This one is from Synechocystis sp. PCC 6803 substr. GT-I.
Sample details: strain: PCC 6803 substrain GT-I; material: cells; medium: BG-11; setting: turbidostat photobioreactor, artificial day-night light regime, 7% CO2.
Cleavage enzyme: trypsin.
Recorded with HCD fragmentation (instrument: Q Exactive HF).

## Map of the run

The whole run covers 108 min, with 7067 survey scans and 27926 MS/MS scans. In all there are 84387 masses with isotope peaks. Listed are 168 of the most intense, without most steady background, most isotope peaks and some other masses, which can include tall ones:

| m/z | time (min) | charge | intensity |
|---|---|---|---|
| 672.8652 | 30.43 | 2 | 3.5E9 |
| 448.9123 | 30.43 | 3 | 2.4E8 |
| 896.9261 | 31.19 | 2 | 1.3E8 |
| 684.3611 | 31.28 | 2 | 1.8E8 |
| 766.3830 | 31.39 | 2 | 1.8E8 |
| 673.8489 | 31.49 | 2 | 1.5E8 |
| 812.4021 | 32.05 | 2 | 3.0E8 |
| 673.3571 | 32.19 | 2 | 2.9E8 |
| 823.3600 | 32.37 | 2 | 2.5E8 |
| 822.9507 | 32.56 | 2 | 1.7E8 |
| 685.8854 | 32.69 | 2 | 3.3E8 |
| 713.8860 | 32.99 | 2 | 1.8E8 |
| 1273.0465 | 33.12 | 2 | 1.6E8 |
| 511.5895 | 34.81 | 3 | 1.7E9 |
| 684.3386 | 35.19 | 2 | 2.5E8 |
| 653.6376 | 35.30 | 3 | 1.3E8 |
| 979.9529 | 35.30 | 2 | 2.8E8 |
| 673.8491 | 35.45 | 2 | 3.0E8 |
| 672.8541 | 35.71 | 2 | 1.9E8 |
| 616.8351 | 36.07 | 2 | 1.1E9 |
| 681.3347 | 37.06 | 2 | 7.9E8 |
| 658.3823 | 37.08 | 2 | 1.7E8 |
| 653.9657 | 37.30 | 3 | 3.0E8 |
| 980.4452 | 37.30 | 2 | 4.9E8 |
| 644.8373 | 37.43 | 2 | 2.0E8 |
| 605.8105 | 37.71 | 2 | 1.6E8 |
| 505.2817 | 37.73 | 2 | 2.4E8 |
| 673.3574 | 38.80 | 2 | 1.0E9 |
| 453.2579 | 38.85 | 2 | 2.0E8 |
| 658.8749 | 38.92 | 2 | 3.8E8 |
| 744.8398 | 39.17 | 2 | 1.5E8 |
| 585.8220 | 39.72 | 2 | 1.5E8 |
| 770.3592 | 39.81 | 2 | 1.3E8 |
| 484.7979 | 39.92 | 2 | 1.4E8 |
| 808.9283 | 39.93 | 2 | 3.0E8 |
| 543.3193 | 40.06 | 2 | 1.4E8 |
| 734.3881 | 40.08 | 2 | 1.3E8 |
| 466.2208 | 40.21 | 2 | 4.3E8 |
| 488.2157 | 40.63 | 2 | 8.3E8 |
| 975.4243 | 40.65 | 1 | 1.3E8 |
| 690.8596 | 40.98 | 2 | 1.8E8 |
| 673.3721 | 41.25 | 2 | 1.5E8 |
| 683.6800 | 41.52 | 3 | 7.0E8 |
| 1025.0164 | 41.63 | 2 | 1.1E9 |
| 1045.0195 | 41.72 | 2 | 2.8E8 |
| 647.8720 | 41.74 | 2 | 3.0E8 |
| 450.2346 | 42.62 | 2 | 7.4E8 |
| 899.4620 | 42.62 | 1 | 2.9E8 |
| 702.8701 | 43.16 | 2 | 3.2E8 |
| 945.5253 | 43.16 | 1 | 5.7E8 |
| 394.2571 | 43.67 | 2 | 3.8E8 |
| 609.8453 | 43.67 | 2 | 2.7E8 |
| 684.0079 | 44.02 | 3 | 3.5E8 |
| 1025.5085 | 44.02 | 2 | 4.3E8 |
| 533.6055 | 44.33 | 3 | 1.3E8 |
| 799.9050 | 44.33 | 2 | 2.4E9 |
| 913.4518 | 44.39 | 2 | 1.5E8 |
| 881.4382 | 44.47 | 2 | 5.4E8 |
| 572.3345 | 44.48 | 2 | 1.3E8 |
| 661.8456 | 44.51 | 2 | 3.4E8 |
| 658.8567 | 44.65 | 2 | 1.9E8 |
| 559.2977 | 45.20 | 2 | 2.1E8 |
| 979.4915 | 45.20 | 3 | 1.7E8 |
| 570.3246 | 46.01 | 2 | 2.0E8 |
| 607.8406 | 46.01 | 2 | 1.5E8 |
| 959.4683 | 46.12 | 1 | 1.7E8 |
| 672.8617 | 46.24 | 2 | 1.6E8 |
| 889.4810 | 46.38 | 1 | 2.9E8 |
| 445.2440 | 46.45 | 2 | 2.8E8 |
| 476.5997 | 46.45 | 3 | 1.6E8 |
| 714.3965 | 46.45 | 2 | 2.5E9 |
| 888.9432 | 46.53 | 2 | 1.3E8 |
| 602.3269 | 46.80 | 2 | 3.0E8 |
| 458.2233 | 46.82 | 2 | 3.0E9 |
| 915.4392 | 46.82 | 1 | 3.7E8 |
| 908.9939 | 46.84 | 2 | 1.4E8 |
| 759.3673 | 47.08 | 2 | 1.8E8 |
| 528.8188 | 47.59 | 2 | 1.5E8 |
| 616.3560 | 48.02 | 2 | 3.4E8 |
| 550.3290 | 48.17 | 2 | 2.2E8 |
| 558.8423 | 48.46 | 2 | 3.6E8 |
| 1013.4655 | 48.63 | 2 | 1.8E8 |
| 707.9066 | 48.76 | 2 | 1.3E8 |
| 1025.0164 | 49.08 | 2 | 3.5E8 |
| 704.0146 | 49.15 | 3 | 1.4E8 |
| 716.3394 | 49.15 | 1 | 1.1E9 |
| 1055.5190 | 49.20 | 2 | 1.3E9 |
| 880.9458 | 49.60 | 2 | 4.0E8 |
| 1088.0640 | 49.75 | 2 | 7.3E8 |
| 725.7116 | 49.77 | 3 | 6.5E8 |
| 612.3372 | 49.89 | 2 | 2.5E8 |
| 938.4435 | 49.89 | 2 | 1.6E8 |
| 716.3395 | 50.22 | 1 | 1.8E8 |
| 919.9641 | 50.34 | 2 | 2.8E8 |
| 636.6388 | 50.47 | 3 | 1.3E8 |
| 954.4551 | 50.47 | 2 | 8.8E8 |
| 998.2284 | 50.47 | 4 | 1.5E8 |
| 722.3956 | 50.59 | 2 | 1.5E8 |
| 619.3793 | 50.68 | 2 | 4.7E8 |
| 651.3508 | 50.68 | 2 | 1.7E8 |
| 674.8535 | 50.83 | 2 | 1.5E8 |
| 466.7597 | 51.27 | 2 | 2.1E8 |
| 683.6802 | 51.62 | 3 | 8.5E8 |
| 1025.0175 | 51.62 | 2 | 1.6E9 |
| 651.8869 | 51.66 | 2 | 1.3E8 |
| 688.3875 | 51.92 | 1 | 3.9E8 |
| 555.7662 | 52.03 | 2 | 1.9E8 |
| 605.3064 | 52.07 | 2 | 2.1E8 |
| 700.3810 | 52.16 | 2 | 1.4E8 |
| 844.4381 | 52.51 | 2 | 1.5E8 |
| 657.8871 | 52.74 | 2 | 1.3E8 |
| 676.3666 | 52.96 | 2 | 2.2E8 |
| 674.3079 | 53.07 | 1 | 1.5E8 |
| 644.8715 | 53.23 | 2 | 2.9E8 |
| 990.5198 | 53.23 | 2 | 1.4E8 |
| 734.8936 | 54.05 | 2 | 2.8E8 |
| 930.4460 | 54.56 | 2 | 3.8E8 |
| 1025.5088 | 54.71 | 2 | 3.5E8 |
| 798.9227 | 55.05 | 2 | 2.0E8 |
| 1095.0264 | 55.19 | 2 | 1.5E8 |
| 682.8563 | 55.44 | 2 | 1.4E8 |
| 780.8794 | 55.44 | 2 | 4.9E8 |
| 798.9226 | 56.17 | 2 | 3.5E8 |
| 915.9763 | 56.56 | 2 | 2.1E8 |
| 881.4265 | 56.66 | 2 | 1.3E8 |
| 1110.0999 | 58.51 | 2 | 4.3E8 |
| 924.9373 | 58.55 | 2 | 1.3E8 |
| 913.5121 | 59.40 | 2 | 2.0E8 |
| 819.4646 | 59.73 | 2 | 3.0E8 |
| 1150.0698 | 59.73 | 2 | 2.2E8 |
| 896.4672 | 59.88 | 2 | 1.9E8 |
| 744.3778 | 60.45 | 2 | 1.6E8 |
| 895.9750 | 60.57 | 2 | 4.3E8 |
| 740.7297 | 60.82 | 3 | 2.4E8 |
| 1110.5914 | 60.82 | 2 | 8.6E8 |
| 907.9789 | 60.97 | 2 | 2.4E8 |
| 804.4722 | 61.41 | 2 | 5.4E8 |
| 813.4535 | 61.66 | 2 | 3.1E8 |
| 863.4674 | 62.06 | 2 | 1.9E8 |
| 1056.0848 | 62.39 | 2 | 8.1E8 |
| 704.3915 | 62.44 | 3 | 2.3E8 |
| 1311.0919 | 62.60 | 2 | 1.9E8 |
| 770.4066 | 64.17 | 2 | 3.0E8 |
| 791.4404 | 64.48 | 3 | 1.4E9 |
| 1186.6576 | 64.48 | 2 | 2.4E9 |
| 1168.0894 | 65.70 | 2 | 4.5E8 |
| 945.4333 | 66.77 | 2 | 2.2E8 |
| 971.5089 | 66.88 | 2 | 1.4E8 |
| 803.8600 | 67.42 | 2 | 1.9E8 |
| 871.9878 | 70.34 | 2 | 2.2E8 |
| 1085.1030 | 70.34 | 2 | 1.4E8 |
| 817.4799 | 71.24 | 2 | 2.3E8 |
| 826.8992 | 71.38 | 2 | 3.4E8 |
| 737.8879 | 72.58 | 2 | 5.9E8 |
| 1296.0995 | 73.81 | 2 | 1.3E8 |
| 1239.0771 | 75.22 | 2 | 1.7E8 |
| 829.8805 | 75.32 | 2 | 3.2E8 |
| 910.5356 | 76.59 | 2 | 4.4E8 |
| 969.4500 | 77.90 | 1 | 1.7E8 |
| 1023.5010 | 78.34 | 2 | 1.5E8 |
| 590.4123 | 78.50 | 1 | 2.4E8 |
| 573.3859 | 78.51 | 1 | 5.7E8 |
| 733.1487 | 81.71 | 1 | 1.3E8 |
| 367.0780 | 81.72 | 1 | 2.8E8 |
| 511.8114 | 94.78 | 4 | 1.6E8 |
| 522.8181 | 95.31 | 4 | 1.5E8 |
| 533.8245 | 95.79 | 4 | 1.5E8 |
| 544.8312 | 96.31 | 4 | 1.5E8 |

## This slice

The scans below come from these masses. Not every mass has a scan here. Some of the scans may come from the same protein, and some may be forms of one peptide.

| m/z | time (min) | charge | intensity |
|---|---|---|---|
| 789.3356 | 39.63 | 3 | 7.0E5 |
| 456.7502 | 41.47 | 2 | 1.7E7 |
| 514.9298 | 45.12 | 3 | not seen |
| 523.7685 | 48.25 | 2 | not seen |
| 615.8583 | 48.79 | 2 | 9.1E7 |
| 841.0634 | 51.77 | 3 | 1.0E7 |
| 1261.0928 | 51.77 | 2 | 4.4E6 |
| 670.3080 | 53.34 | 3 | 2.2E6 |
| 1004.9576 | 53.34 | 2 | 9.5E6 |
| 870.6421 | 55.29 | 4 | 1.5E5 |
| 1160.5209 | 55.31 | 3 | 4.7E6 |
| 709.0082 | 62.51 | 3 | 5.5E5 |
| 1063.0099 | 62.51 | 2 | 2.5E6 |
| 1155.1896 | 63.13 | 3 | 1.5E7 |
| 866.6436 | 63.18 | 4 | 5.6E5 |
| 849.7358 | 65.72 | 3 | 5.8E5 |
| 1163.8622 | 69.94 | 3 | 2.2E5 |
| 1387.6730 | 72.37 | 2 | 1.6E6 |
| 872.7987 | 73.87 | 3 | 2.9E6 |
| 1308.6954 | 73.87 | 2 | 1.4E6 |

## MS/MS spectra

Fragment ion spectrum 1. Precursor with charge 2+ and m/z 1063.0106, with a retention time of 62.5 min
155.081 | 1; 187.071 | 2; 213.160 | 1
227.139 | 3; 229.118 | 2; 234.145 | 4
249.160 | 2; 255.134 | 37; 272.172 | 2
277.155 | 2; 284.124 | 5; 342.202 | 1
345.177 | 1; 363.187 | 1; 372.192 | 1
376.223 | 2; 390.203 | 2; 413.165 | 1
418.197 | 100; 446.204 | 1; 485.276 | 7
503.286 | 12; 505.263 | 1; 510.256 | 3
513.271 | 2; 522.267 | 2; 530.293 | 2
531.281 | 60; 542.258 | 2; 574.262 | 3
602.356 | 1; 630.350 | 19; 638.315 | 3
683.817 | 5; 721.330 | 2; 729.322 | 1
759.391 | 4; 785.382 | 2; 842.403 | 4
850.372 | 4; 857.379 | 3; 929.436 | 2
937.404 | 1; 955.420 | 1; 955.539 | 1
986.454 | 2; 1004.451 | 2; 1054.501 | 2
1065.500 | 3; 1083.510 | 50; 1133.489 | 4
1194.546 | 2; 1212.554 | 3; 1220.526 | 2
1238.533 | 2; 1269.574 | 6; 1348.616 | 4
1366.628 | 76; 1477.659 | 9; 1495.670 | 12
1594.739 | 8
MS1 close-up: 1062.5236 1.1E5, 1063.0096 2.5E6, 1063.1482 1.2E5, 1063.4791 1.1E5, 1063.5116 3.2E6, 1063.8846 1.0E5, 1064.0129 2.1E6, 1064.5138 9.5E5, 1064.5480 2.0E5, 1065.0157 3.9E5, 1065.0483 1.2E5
Peaks accounted for: y2 +SK at 234.145, y3 +E at 363.187, y4 +F at 510.256, y5 +Q at 638.315, y6 +F at 785.382, y7 +G at 842.403, y8 +S at 929.436, y9 +G at 986.454, y10 +P at 1083.510, y10²⁺ at 542.258, y11 +E at 1212.554, y12 +G at 1269.574, y13 +P at 1366.628, y13²⁺ at 683.817, y14 +E at 1495.670, y15 +V at 1594.739, b2 +(+26)-ID at 255.134, b3 +Y at 418.197, b4 +I at 531.281, b5 +V at 630.350, b6 +E at 759.391, y3-H2O at 345.177, y10-H2O at 1065.500, y11-H2O at 1194.546, y13-H2O at 1348.616, y14-H2O at 1477.659, b4-H2O at 513.271, a2 at 227.139, a3 at 390.203, a4 at 503.286, a5 at 602.356, parent-NH3²⁺ at 1054.501, int PG at 155.081, int GE at 187.071, int IV at 213.160, int VE at 229.118, int YI-CO at 249.160, int YI at 277.155, int EPG at 284.124, int IVE at 342.202, int YIV at 376.223, int EPGE at 413.165, int PGSGF at 446.204, int YIVE at 505.263, int PGSGFQ at 574.262
Sequences that fit:
- (+26)-IDYIVEPGEPGSGFQFESK: high, 90%

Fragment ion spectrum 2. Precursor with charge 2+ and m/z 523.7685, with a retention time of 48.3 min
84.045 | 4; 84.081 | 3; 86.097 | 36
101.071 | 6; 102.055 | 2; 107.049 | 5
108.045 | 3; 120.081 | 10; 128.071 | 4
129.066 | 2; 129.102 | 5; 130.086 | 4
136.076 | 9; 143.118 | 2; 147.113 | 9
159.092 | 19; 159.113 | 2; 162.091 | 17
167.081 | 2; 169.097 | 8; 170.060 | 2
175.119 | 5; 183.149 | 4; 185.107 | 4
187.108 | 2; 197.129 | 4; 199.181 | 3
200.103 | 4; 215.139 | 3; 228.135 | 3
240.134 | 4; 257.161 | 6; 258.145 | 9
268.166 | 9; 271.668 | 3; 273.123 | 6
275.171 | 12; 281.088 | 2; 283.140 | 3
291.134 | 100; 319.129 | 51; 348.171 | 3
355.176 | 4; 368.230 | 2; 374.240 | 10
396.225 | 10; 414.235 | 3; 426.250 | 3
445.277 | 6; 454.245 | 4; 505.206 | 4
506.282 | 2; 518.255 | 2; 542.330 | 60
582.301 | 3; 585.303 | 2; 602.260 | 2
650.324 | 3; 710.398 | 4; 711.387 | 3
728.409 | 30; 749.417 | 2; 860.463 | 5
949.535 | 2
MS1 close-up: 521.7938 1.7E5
Peaks accounted for: y1 +K at 147.113, y2 +Q at 275.171, y3 +V at 374.240, y4 +A at 445.277, y5 +P at 542.330, y5²⁺ at 271.668, y6 +W at 728.409, b2 +(+26)-EY at 319.129, b3 +W at 505.206, b4 +P at 602.260, y1-H2O at 129.102, y1-NH3 at 130.086, y2-H2O at 257.161, y2-NH3 at 258.145, y6-NH3 at 711.387, a1 at 128.071, a2 at 291.134, int PA at 169.097, int VQ at 228.135, int PAV at 268.166, int WPA at 355.176, int PAVQ at 396.225, int WPAV at 454.245, Imm-E-H2O at 84.045, Imm-K-NH3 at 84.081, Imm-Q at 101.071, Imm-E at 102.055, Imm-Y at 136.076, Imm-W at 159.092
Sequences that fit:
- (+26)-EYWPAVQK: high, 90%

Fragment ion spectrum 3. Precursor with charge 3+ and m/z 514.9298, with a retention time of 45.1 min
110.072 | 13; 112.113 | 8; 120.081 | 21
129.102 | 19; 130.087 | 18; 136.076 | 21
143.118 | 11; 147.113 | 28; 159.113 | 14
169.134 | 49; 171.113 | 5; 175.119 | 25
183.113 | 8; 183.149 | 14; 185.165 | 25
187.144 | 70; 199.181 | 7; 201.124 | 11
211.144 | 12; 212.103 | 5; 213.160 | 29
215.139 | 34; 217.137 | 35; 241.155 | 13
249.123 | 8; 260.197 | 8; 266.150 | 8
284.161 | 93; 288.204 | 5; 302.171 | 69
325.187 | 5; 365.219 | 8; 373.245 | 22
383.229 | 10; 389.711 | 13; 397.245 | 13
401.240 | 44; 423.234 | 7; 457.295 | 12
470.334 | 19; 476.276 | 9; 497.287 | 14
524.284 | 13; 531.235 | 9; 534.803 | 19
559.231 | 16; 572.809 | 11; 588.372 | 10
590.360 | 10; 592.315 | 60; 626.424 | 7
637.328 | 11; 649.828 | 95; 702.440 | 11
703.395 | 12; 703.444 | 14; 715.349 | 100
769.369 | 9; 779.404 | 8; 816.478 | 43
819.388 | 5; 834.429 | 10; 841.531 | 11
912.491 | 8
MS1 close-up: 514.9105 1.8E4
Peaks accounted for: y1 +R at 175.119, y3 +FT at 423.234, y4 +T at 524.284, y8 at 912.491, y9²⁺ +R at 534.803, y10²⁺ +D at 592.315, y11²⁺ +D at 649.828, y12²⁺ +M at 715.349, a2 at 217.137, Imm-F at 120.081
Sequences that fit:
- IMDDRFGALTFTR: very high, 99%

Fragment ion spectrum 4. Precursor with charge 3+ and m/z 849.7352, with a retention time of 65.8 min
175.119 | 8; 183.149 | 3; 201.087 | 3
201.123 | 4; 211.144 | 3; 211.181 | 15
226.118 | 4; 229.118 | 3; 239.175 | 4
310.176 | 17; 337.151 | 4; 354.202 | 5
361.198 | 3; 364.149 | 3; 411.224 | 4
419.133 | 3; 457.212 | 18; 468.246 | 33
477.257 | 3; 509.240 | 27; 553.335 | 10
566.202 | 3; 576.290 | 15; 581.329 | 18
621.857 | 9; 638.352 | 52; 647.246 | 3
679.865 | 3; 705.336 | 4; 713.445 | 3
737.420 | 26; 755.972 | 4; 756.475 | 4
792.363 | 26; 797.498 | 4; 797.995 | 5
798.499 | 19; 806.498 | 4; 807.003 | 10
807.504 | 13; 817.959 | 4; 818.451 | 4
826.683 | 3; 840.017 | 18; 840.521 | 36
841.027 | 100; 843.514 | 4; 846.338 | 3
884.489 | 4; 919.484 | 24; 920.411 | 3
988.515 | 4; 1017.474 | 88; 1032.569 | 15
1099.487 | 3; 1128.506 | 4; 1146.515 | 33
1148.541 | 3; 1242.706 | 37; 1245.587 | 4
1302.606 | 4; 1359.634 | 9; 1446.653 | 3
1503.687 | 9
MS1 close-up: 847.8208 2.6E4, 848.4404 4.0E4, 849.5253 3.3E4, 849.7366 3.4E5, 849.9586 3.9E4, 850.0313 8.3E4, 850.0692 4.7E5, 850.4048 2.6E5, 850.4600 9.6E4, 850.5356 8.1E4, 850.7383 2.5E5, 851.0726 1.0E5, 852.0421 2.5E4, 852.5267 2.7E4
Peaks accounted for: y1 +R at 175.119, y2 +W at 361.198, y4 +TN at 576.290, y5 +E at 705.336, y6 +S at 792.363, y7 +Q at 920.411, y8 +P at 1017.474, y8²⁺ at 509.240, y9 +E at 1146.515, y12 +GGV at 1359.634, y13 +S at 1446.653, y14 +G at 1503.687, b2 +(+26)-VL at 239.175, b3 +D at 354.202, b4 +G at 411.224, b5 +G at 468.246, b6 +I at 581.329, b7 +G at 638.352, b8 +V at 737.420, b9 +F at 884.489, b13 at 1245.587, b14 +G at 1302.606, y9-H2O at 1128.506, a2 at 211.181, a6 at 553.335, int LD-CO at 201.123, int PQ at 226.118, int LD at 229.118
Sequences that fit:
- (+26)-VLDGGIGVFC(cam)GSGGVEPQSETNWR: high, 90%

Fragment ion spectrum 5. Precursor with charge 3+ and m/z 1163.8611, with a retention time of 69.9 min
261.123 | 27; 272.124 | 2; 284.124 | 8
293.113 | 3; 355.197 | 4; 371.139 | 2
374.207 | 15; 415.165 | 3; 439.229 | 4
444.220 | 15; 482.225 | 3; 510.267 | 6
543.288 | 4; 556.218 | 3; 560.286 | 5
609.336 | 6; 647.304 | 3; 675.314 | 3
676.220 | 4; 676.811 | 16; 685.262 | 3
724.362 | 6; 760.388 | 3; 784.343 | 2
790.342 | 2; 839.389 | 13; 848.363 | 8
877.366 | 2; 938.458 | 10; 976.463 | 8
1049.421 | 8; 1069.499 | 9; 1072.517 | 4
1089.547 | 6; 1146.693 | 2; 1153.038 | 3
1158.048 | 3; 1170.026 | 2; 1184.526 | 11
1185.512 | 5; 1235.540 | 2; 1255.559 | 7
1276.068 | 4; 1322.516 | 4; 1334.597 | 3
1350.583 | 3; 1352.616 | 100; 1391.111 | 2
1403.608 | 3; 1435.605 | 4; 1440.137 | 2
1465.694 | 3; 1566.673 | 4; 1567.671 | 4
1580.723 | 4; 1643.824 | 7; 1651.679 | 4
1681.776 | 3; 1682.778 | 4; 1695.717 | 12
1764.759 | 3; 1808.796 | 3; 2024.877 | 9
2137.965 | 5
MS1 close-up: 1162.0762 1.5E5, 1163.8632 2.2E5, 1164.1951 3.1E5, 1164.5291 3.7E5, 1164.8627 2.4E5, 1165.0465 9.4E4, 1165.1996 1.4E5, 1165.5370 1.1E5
Peaks accounted for: y3 +TYR at 439.229, y4 +A at 510.267, y5 +V at 609.336, y6 +D at 724.362, y7 +D at 839.389, y8 +V at 938.458, y9 +M at 1069.499, y10 +D at 1184.526, y11 +A at 1255.559, y12 +P at 1352.616, y12²⁺ at 676.811, y13 +I at 1465.694, y14 +D at 1580.723, y15 +T at 1681.776, b2 +(+26)-AY at 261.123, b3 +I at 374.207, b4 +W at 560.286, b5 +D at 675.314, b6 +D at 790.342, b7 +S at 877.366, b9 +GD at 1049.421, b12 +PEK at 1403.608, b13 +Y at 1566.673, b14 +E at 1695.717, b14²⁺ at 848.363, b15 +I at 1808.796, b17 +TD at 2024.877, b18 +I at 2137.965, y12-H2O at 1334.597, int PAD at 284.124, int YE at 293.113, int PEK at 355.197, int PADM at 415.165, int PEKYE at 647.304, int PEKYEI at 760.388, b13 iso1 at 1567.671, y15 iso1 at 1682.778
Sequences that fit:
- (+26)-AYIWDDSGDPEKYEITDIPADMVDDVATYR: high, 85%

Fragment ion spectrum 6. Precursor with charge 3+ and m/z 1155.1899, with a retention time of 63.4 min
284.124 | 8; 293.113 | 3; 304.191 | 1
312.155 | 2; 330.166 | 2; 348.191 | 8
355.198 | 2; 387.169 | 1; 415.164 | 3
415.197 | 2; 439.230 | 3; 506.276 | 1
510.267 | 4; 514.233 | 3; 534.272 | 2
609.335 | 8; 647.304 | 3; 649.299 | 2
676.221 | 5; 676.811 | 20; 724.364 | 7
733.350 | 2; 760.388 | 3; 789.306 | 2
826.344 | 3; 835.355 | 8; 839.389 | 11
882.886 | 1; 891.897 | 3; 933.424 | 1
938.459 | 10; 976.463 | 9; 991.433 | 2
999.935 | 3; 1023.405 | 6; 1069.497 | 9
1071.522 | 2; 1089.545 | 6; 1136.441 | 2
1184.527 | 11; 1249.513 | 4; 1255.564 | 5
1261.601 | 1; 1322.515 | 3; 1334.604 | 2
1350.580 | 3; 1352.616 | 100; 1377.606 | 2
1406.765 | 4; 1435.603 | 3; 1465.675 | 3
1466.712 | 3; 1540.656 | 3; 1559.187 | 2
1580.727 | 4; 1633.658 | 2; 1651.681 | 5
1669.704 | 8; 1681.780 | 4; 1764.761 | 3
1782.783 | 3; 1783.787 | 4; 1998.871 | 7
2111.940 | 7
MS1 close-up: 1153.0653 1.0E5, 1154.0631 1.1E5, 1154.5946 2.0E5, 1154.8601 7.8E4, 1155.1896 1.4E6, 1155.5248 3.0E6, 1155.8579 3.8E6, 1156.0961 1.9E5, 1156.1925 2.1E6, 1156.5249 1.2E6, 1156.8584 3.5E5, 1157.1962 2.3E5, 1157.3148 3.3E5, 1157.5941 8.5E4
Relative to scan 5, this peptide measures about 26.01 Da lighter. The peaks in common include that scan's y8, y9, y10, y11, y12, y12²⁺, y14 and y15. Moved by the same mass: that scan's b3 to 348.191, b4 to 534.272, b5 to 649.299, b9 to 1023.405, b12 to 1377.606.
Peaks accounted for: y3 +TYR at 439.230, y4 +A at 510.267, y5 +V at 609.335, y6 +D at 724.364, y7 +D at 839.389, y8 +V at 938.459, y9 +M at 1069.497, y10 +D at 1184.527, y11 +A at 1255.564, y12 +P at 1352.616, y12²⁺ at 676.811, y13²⁺ +I at 733.350, y14 +D at 1580.727, y15 +T at 1681.780, b3 +AYI at 348.191, b4 +W at 534.272, b5 +D at 649.299, b9 at 1023.405, b12 +PEK at 1377.606, b13 +Y at 1540.656, b14 +E at 1669.704, b14²⁺ at 835.355, b15 +I at 1782.783, b15²⁺ at 891.897, b17 +TD at 1998.871, b17²⁺ at 999.935, b18 +I at 2111.940, y12-H2O at 1334.604, b14-H2O at 1651.681, b14-H2O²⁺ at 826.344, b15-H2O at 1764.761, b15-H2O²⁺ at 882.886, b16-H2O²⁺ at 933.424, a4 at 506.276, int PAD at 284.124, int YE at 293.113, int ITD-H2O at 312.155, int ITD at 330.166, int PEK at 355.198, int PADM at 415.164, int IWD at 415.197, int PADMV at 514.233, int PEKYE at 647.304, int PEKYEI at 760.388, b15 iso1 at 1783.787
Sequences that fit:
- AYIWDDSGDPEKYEITDIPADMVDDVATYR: very high, 99%

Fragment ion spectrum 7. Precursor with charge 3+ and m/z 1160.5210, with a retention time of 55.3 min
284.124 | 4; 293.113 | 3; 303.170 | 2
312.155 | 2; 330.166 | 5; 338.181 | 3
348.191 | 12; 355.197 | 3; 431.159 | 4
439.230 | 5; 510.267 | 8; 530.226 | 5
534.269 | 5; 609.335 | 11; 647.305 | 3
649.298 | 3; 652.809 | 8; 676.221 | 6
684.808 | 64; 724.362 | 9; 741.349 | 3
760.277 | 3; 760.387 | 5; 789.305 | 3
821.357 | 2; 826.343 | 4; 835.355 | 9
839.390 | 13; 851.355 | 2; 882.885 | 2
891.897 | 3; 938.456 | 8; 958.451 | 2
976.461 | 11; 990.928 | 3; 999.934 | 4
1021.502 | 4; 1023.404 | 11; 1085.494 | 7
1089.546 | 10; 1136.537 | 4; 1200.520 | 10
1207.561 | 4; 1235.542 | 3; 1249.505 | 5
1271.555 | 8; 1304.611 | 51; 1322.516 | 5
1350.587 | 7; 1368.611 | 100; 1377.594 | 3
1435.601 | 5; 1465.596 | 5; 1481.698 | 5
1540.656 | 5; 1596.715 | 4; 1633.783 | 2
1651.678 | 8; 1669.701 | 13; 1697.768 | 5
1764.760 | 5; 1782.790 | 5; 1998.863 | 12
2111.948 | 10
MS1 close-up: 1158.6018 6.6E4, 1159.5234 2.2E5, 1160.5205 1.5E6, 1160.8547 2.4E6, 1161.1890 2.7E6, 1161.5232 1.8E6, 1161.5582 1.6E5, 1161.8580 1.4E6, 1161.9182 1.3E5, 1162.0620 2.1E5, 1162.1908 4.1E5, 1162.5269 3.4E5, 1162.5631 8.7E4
Compared with scan 6, the neutral mass is about 15.99 Da heavier. The peaks in common include that scan's b17²⁺, b18, y3, y4, y5, y6, y7 and y8. Shifted by that mass, divided by the ion's charge: scan 6's y9 to 1085.494, y10 to 1200.520, y11 to 1271.555, y12 to 1368.611, y12²⁺ to 684.808.
Peaks accounted for: y2 +YR at 338.181, y3 +T at 439.230, y4 +A at 510.267, y5 +V at 609.335, y6 +D at 724.362, y7 +D at 839.390, y8 +V at 938.456, y9 +M(ox) at 1085.494, y10 +D at 1200.520, y11 +A at 1271.555, y12 +P at 1368.611, y12²⁺ at 684.808, y13 +I at 1481.698, y13²⁺ at 741.349, y14 +D at 1596.715, y15 +T at 1697.768, b3 +AYI at 348.191, b4 +W at 534.269, b5 +D at 649.298, b7 +DS at 851.355, b9 +GD at 1023.404, b11 +PE at 1249.505, b12 +K at 1377.594, b13 +Y at 1540.656, b14 +E at 1669.701, b14²⁺ at 835.355, b15 +I at 1782.790, b15²⁺ at 891.897, b17 +TD at 1998.863, b17²⁺ at 999.934, b18 +I at 2111.948, y11-CH4SO at 1207.561, y12-CH4SO at 1304.611, y12-H2O at 1350.587, y12-CH4SO²⁺ at 652.809, b14-H2O at 1651.678, b14-H2O²⁺ at 826.343, b15-H2O at 1764.760, b15-H2O²⁺ at 882.885, b17-H2O²⁺ at 990.928, int PAD at 284.124, int YE at 293.113, int ITD-H2O at 312.155, int ITD at 330.166, int PEK at 355.197, int PADM(ox) at 431.159, int IWDD at 530.226, int PEKYE at 647.305, int PEKYEI at 760.387
Sequences that fit:
- AYIWDDSGDPEKYEITDIPADM(ox)VDDVATYR: very high, 99%

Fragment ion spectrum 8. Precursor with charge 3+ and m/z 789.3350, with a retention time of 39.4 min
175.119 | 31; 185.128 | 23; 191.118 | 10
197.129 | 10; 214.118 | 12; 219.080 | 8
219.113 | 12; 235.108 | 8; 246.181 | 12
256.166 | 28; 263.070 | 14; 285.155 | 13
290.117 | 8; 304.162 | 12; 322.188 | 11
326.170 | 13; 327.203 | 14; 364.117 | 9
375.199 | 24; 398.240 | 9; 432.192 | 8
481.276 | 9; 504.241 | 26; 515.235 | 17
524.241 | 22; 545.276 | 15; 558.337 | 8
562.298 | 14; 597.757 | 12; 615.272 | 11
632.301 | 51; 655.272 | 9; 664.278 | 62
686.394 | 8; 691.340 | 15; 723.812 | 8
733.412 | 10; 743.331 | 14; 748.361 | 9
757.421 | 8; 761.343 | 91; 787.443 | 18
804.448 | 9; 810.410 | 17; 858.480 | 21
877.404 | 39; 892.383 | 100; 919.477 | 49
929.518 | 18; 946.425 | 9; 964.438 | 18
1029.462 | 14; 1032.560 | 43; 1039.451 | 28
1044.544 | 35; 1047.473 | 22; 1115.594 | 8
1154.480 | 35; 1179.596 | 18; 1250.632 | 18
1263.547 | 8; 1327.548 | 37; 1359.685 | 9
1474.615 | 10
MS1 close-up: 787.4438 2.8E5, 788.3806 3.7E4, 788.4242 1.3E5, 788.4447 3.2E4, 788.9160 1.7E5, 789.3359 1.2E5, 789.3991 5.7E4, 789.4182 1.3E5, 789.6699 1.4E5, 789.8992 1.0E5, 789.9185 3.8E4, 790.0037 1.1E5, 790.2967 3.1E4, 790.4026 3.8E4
Peaks accounted for: y1 +R at 175.119, y2 +E at 304.162, y3 +A at 375.199, y4 +E at 504.241, y5 +Q at 632.301, y6 +E at 761.343, y7 +M at 892.383, y8 +F at 1039.451, y9 +D at 1154.480, b2 +(+26)-LG at 197.129, b3 +E at 326.170, b5 +VH at 562.298, b6 +E at 691.340, b7 +G at 748.361, b8 +E at 877.404, b9 +S at 964.438, b12 +TM(ox)D at 1327.548, b12²⁺ at 664.278, b13 +F at 1474.615, y5-NH3 at 615.272, y6-H2O at 743.331, b9-H2O at 946.425, b10-H2O at 1047.473, b10-H2O²⁺ at 524.241, b11-H2O²⁺ at 597.757, b12-CH4SO at 1263.547, b12-H2O²⁺ at 655.272, int M(ox)D at 263.070, int TM(ox)D at 364.117
Sequences that fit:
- (+26)-LGEVHEGESTM(ox)DFMEQEAER: high, 85%

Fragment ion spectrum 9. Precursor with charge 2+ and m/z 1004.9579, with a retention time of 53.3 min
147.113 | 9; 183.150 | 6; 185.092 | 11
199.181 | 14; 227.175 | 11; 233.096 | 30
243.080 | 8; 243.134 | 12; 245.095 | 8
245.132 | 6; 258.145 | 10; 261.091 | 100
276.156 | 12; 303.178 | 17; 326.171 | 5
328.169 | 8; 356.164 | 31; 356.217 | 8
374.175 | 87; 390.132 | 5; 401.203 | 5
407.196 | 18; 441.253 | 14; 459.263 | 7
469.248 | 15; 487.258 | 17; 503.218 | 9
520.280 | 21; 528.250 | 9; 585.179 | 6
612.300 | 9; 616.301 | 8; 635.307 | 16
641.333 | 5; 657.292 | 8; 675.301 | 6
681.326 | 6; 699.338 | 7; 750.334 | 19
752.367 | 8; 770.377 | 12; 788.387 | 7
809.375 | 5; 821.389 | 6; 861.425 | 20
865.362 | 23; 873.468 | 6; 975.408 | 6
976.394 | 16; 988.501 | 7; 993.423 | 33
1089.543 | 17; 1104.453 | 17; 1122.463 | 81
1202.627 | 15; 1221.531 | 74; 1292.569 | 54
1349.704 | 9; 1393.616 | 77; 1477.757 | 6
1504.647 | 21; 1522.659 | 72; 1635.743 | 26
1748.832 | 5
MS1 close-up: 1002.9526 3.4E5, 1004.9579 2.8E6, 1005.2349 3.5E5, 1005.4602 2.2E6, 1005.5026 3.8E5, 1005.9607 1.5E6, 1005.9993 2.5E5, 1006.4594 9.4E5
Peaks accounted for: y1 +K at 147.113, y2 +E at 276.156, y3 +M at 407.196, y4 +L at 520.280, y5 +D at 635.307, y6 +D at 750.334, y7 +D at 865.362, y8 +Q at 993.423, y9 +E at 1122.463, y10 +V at 1221.531, y11 +A at 1292.569, y12 +T at 1393.616, y13 +E at 1522.659, y14 +I at 1635.743, y15 +L at 1748.832, b2 +EM at 261.091, b3 +L at 374.175, b4 +I at 487.258, b5 +E at 616.301, b7 +TA at 788.387, y2-H2O at 258.145, y8-H2O at 975.408, y8-NH3 at 976.394, y9-H2O at 1104.453, y13-H2O at 1504.647, y14-H2O²⁺ at 809.375, b2-H2O at 243.080, b3-H2O at 356.164, b4-H2O at 469.248, b6-H2O at 699.338, b7-H2O at 770.377, a2 at 233.096, a4 at 459.263, int LI-CO at 199.181, int LI at 227.175, int IE at 243.134, int ML at 245.132, int LIE at 356.217, int ETAV at 401.203
Sequences that fit:
- EMLIETAVEQDDDLMEK: very high, 99%

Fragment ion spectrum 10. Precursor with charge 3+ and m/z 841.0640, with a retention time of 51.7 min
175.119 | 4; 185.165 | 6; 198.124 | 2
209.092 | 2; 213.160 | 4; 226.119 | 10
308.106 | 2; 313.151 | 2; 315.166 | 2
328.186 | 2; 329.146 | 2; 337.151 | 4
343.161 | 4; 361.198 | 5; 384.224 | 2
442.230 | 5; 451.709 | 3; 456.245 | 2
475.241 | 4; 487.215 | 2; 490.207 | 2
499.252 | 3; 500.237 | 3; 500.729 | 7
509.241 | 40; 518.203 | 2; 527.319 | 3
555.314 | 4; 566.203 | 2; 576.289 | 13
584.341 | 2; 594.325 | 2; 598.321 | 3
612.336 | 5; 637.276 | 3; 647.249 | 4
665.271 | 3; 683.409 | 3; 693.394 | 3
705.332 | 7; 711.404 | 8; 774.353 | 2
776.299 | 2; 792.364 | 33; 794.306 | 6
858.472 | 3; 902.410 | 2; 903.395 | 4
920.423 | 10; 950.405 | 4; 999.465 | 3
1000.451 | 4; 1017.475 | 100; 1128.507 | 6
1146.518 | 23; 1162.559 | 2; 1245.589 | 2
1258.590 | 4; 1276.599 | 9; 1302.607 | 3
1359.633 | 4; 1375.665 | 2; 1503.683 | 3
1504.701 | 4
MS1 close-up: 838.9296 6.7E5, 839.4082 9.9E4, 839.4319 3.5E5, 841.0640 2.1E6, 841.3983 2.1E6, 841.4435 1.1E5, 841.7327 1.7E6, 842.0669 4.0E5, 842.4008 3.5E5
Relative to scan 4, the neutral mass is about 26.01 Da lighter. Shared peaks include scan 4's y5, y6, y7, y8, y8²⁺, y9, y12 and y14. Shifted by that mass: scan 4's b2 to 213.160, b3 to 328.186, b5 to 442.230, b6 to 555.314, b7 to 612.336.
Peaks accounted for: y1 +R at 175.119, y2 +W at 361.198, y3 +N at 475.241, y4 +T at 576.289, y5 +E at 705.332, y6 +S at 792.364, y7 +Q at 920.423, y8 +P at 1017.475, y8²⁺ at 509.241, y9 +E at 1146.518, y10 +V at 1245.589, y11 +G at 1302.607, y12 +G at 1359.633, y14 +GS at 1503.683, b2 +VL at 213.160, b3 +D at 328.186, b5 +GG at 442.230, b6 +I at 555.314, b7 +G at 612.336, b8 +V at 711.404, b9 +F at 858.472, b12 +C(cam)GS at 1162.559, b14 +GG at 1276.599, b15 +V at 1375.665, b16 +E at 1504.701, y6-H2O at 774.353, y7-H2O at 902.410, y7-NH3 at 903.395, y7-H2O²⁺ at 451.709, y8-H2O at 999.465, y8-NH3 at 1000.451, y8-H2O²⁺ at 500.237, y8-NH3²⁺ at 500.729, y9-H2O at 1128.507, b7-H2O at 594.325, b8-H2O at 693.394, b14-H2O at 1258.590, a2 at 185.165, a6 at 527.319, a7 at 584.341, a8 at 683.409, int PQ-CO at 198.124, int PQ at 226.119, int FC(cam) at 308.106, int PQS at 313.151, int LDGG at 343.161
Sequences that fit:
- VLDGGIGVFC(cam)GSGGVEPQSETNWR: very high, 99%

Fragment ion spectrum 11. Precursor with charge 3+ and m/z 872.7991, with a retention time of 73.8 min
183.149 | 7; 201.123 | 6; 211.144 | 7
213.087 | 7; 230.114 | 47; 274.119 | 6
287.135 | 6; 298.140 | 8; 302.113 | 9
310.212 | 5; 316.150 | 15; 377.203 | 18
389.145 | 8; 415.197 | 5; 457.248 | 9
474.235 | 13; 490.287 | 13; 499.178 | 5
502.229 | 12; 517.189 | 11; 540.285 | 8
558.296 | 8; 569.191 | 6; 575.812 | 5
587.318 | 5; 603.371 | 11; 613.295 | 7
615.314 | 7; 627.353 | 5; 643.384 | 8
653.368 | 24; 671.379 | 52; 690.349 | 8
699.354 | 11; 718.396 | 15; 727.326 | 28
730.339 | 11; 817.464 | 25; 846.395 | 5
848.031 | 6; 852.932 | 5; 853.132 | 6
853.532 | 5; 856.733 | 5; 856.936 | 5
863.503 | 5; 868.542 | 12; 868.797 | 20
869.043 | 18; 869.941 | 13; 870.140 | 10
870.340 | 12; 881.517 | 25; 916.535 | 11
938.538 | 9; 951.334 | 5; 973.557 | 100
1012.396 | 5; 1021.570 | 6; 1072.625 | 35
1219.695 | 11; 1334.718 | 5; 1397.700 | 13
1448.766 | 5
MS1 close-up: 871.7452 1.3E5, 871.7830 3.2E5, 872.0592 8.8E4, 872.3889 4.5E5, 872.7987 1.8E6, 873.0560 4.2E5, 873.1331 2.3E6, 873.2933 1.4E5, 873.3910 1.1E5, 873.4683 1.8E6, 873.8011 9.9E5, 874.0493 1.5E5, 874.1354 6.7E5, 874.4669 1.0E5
Peaks accounted for: y3 +TEK at 377.203, y4 +L at 490.287, y5 +I at 603.371, y6 +D at 718.396, y7 +V at 817.464, y8 +V at 916.535, y9 +G at 973.557, y10 +V at 1072.625, y11 +F at 1219.695, y12 +D at 1334.718, y13 +N at 1448.766, b2 +PL at 211.144, b3 +V at 310.212, b4 +M(ox) at 457.248, b5 +T at 558.296, b6 +L at 671.379, b8 +PI at 881.517, b9 +G at 938.538, b13 at 1397.700, b5-H2O at 540.285, b6-H2O at 653.368, b8-H2O at 863.503, b10-H2O at 1021.570, a2 at 183.149, a6 at 643.384
Sequences that fit:
- PLVM(ox)TLPIGTENDFVGVVDILTEK: very high, 99%

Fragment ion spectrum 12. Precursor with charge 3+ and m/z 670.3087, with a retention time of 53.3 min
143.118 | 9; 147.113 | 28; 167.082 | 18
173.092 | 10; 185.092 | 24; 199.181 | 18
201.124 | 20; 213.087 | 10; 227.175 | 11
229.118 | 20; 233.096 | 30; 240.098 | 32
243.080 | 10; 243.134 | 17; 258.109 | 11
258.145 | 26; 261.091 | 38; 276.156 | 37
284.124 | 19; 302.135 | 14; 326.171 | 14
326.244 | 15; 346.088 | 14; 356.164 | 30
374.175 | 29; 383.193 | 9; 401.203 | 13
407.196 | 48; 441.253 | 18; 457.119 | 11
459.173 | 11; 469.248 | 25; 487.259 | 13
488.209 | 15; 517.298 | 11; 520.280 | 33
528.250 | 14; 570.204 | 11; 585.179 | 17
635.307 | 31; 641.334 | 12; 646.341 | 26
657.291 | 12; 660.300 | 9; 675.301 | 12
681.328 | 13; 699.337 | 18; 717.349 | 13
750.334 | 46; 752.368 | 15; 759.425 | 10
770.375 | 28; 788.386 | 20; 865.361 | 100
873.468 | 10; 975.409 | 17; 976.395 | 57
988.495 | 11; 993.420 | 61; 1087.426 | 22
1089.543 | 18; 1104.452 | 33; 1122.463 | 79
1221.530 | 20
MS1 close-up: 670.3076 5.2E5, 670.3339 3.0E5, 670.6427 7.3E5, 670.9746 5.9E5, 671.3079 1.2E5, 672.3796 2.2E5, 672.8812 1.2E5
The same neutral mass as scan 9, in a different charge state and at about the same time. Recurring here: scan 9's y3, y4, y5, y6, y7, y8, y9 and y10.
Peaks accounted for: y1 +K at 147.113, y2 +E at 276.156, y3 +M at 407.196, y4 +L at 520.280, y5 +D at 635.307, y6 +D at 750.334, y7 +D at 865.361, y8 +Q at 993.420, y9 +E at 1122.463, y10 +V at 1221.530, b2 +EM at 261.091, b3 +L at 374.175, b4 +I at 487.259, b6 +ET at 717.349, b7 +A at 788.386, y2-H2O at 258.145, y8-H2O at 975.409, y8-NH3 at 976.395, y8-H2O²⁺ at 488.209, y9-H2O at 1104.452, b2-H2O at 243.080, b3-H2O at 356.164, b4-H2O at 469.248, b6-H2O at 699.337, b7-H2O at 770.375, a2 at 233.096, int TA at 173.092, int LI-CO at 199.181, int VE-CO at 201.124, int LI at 227.175, int VE at 229.118, int EQ-H2O at 240.098, int IE at 243.134, int EQ at 258.109, int ETA-H2O at 284.124, int ETA at 302.135, int DDD at 346.088, int ETAV at 401.203, int DDDL at 459.173
Sequences that fit:
- EMLIETAVEQDDDLMEK: very high, 99%

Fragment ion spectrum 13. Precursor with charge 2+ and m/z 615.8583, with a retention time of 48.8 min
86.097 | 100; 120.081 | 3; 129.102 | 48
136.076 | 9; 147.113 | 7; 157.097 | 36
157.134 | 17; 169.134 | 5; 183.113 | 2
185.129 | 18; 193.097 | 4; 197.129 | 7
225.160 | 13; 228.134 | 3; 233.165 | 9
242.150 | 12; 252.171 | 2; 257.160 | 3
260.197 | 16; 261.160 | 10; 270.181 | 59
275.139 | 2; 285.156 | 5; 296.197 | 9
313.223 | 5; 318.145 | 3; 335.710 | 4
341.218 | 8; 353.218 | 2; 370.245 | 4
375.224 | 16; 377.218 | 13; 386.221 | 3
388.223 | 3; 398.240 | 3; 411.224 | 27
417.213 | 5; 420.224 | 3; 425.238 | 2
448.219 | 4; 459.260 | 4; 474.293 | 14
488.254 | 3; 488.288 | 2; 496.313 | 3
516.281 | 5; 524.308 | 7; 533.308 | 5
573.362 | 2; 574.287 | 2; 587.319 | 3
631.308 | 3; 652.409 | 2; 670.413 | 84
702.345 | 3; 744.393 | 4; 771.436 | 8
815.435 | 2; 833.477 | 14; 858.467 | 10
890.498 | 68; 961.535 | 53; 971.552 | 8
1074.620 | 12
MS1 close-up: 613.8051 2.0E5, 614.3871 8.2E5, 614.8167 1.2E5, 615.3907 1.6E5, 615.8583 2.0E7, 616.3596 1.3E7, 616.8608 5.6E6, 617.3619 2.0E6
Peaks accounted for: y1 +K at 147.113, y2 +L at 260.197, y3 +D at 375.224, y4 +V at 474.293, y5 +V at 573.362, y6 +P at 670.413, y6²⁺ at 335.710, y7 +Y at 833.477, y8 +G at 890.498, y9 +A at 961.535, y10 +L at 1074.620, b2 +GV at 157.097, b3 +L at 270.181, b4 +A at 341.218, b5 +G at 398.240, y6-H2O at 652.409, b3-H2O at 252.171, a2 at 129.102, a4 at 313.223, a5 at 370.245, int LA-CO at 157.134, int PV-CO at 169.134, int LA at 185.129, int PV at 197.129, int LAG at 242.150, int PVV at 296.197, int GYP at 318.145, int PVVD at 411.224, int GYPV at 417.213, int YPVV at 459.260, int PVVDL at 524.308, Imm-L/I at 86.097, Imm-Y at 136.076
Sequences that fit:
- GVLAGYPVVDLK: very high, 99%

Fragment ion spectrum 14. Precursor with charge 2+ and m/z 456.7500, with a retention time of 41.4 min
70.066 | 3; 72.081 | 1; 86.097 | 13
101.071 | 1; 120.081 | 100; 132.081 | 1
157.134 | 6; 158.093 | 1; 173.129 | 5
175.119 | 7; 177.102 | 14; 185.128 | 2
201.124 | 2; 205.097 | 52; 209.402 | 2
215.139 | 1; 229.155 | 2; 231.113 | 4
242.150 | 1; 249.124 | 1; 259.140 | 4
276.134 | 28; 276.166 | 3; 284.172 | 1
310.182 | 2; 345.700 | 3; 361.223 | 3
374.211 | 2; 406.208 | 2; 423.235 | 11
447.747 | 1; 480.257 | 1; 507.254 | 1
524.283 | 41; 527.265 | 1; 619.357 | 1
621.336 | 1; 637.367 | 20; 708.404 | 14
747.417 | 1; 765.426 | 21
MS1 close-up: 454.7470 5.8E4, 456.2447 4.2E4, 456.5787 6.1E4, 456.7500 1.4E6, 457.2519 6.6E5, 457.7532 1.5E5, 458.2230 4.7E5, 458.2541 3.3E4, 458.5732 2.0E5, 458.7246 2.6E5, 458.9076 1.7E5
Against scan 3, this peptide measures about 630.28 Da lighter. Recurring here: that scan's y1, y3 and y4.
Peaks accounted for: y1 +R at 175.119, y2 +T at 276.166, y3 +F at 423.235, y4 +T at 524.283, y5 +L at 637.367, y6 +A at 708.404, y7 +G at 765.426, b2 +FG at 205.097, b3 +A at 276.134, y1-NH3 at 158.093, y2-NH3 at 259.140, y3-NH3 at 406.208, y4-NH3 at 507.254, y5-H2O at 619.357, y5-H2O²⁺ at 310.182, y6-H2O²⁺ at 345.700, y7-H2O at 747.417, y7-H2O²⁺ at 374.211, a2 at 177.102, parent-H2O²⁺ at 447.747, int AL-CO at 157.134, int AL at 185.128, int LT at 215.139, int TF-H2O at 231.113, int GAL at 242.150, int TF at 249.124, Imm-L/I at 86.097, Imm-F at 120.081
Sequences that fit:
- FGALTFTR: very high, 99%

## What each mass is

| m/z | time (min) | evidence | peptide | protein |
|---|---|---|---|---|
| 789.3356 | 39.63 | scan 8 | (+26)-LGEVHEGESTM(ox)DFMEQEAER | fusA |
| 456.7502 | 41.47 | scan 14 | FGALTFTR | fusA |
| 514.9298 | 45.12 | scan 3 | IMDDRFGALTFTR | fusA |
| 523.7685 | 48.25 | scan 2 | (+26)-EYWPAVQK | fusA |
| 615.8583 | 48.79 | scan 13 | GVLAGYPVVDLK | fusA |
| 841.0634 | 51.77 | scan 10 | VLDGGIGVFC(cam)GSGGVEPQSETNWR | fusA |
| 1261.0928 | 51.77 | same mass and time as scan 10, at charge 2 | VLDGGIGVFC(cam)GSGGVEPQSETNWR | fusA |
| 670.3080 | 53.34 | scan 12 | EMLIETAVEQDDDLMEK | fusA |
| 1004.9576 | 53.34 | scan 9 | EMLIETAVEQDDDLMEK | fusA |
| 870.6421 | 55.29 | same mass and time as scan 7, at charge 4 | AYIWDDSGDPEKYEITDIPADM(ox)VDDVATYR | fusA |
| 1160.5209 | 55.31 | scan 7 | AYIWDDSGDPEKYEITDIPADM(ox)VDDVATYR | fusA |
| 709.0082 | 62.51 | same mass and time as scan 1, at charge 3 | (+26)-IDYIVEPGEPGSGFQFESK | fusA |
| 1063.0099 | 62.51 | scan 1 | (+26)-IDYIVEPGEPGSGFQFESK | fusA |
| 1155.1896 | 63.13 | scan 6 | AYIWDDSGDPEKYEITDIPADMVDDVATYR | fusA |
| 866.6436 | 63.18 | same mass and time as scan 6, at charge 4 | AYIWDDSGDPEKYEITDIPADMVDDVATYR | fusA |
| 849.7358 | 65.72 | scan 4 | (+26)-VLDGGIGVFC(cam)GSGGVEPQSETNWR | fusA |
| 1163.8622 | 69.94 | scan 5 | (+26)-AYIWDDSGDPEKYEITDIPADMVDDVATYR | fusA |
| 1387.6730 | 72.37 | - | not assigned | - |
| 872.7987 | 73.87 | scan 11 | PLVM(ox)TLPIGTENDFVGVVDILTEK | fusA |
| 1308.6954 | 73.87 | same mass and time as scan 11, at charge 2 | PLVM(ox)TLPIGTENDFVGVVDILTEK | fusA |

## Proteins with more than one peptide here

- Scans 1, 2, 3, 4, 5, 6, 7, 8, 9, 10, 11, 12, 13 and 14: 10 peptides of Elongation factor G 1 (fusA, P28371). These scans cover residues 38-57, 96-119, 157-227, 315-327, 507-525, 534-541 and 550-561 of its 695 residues.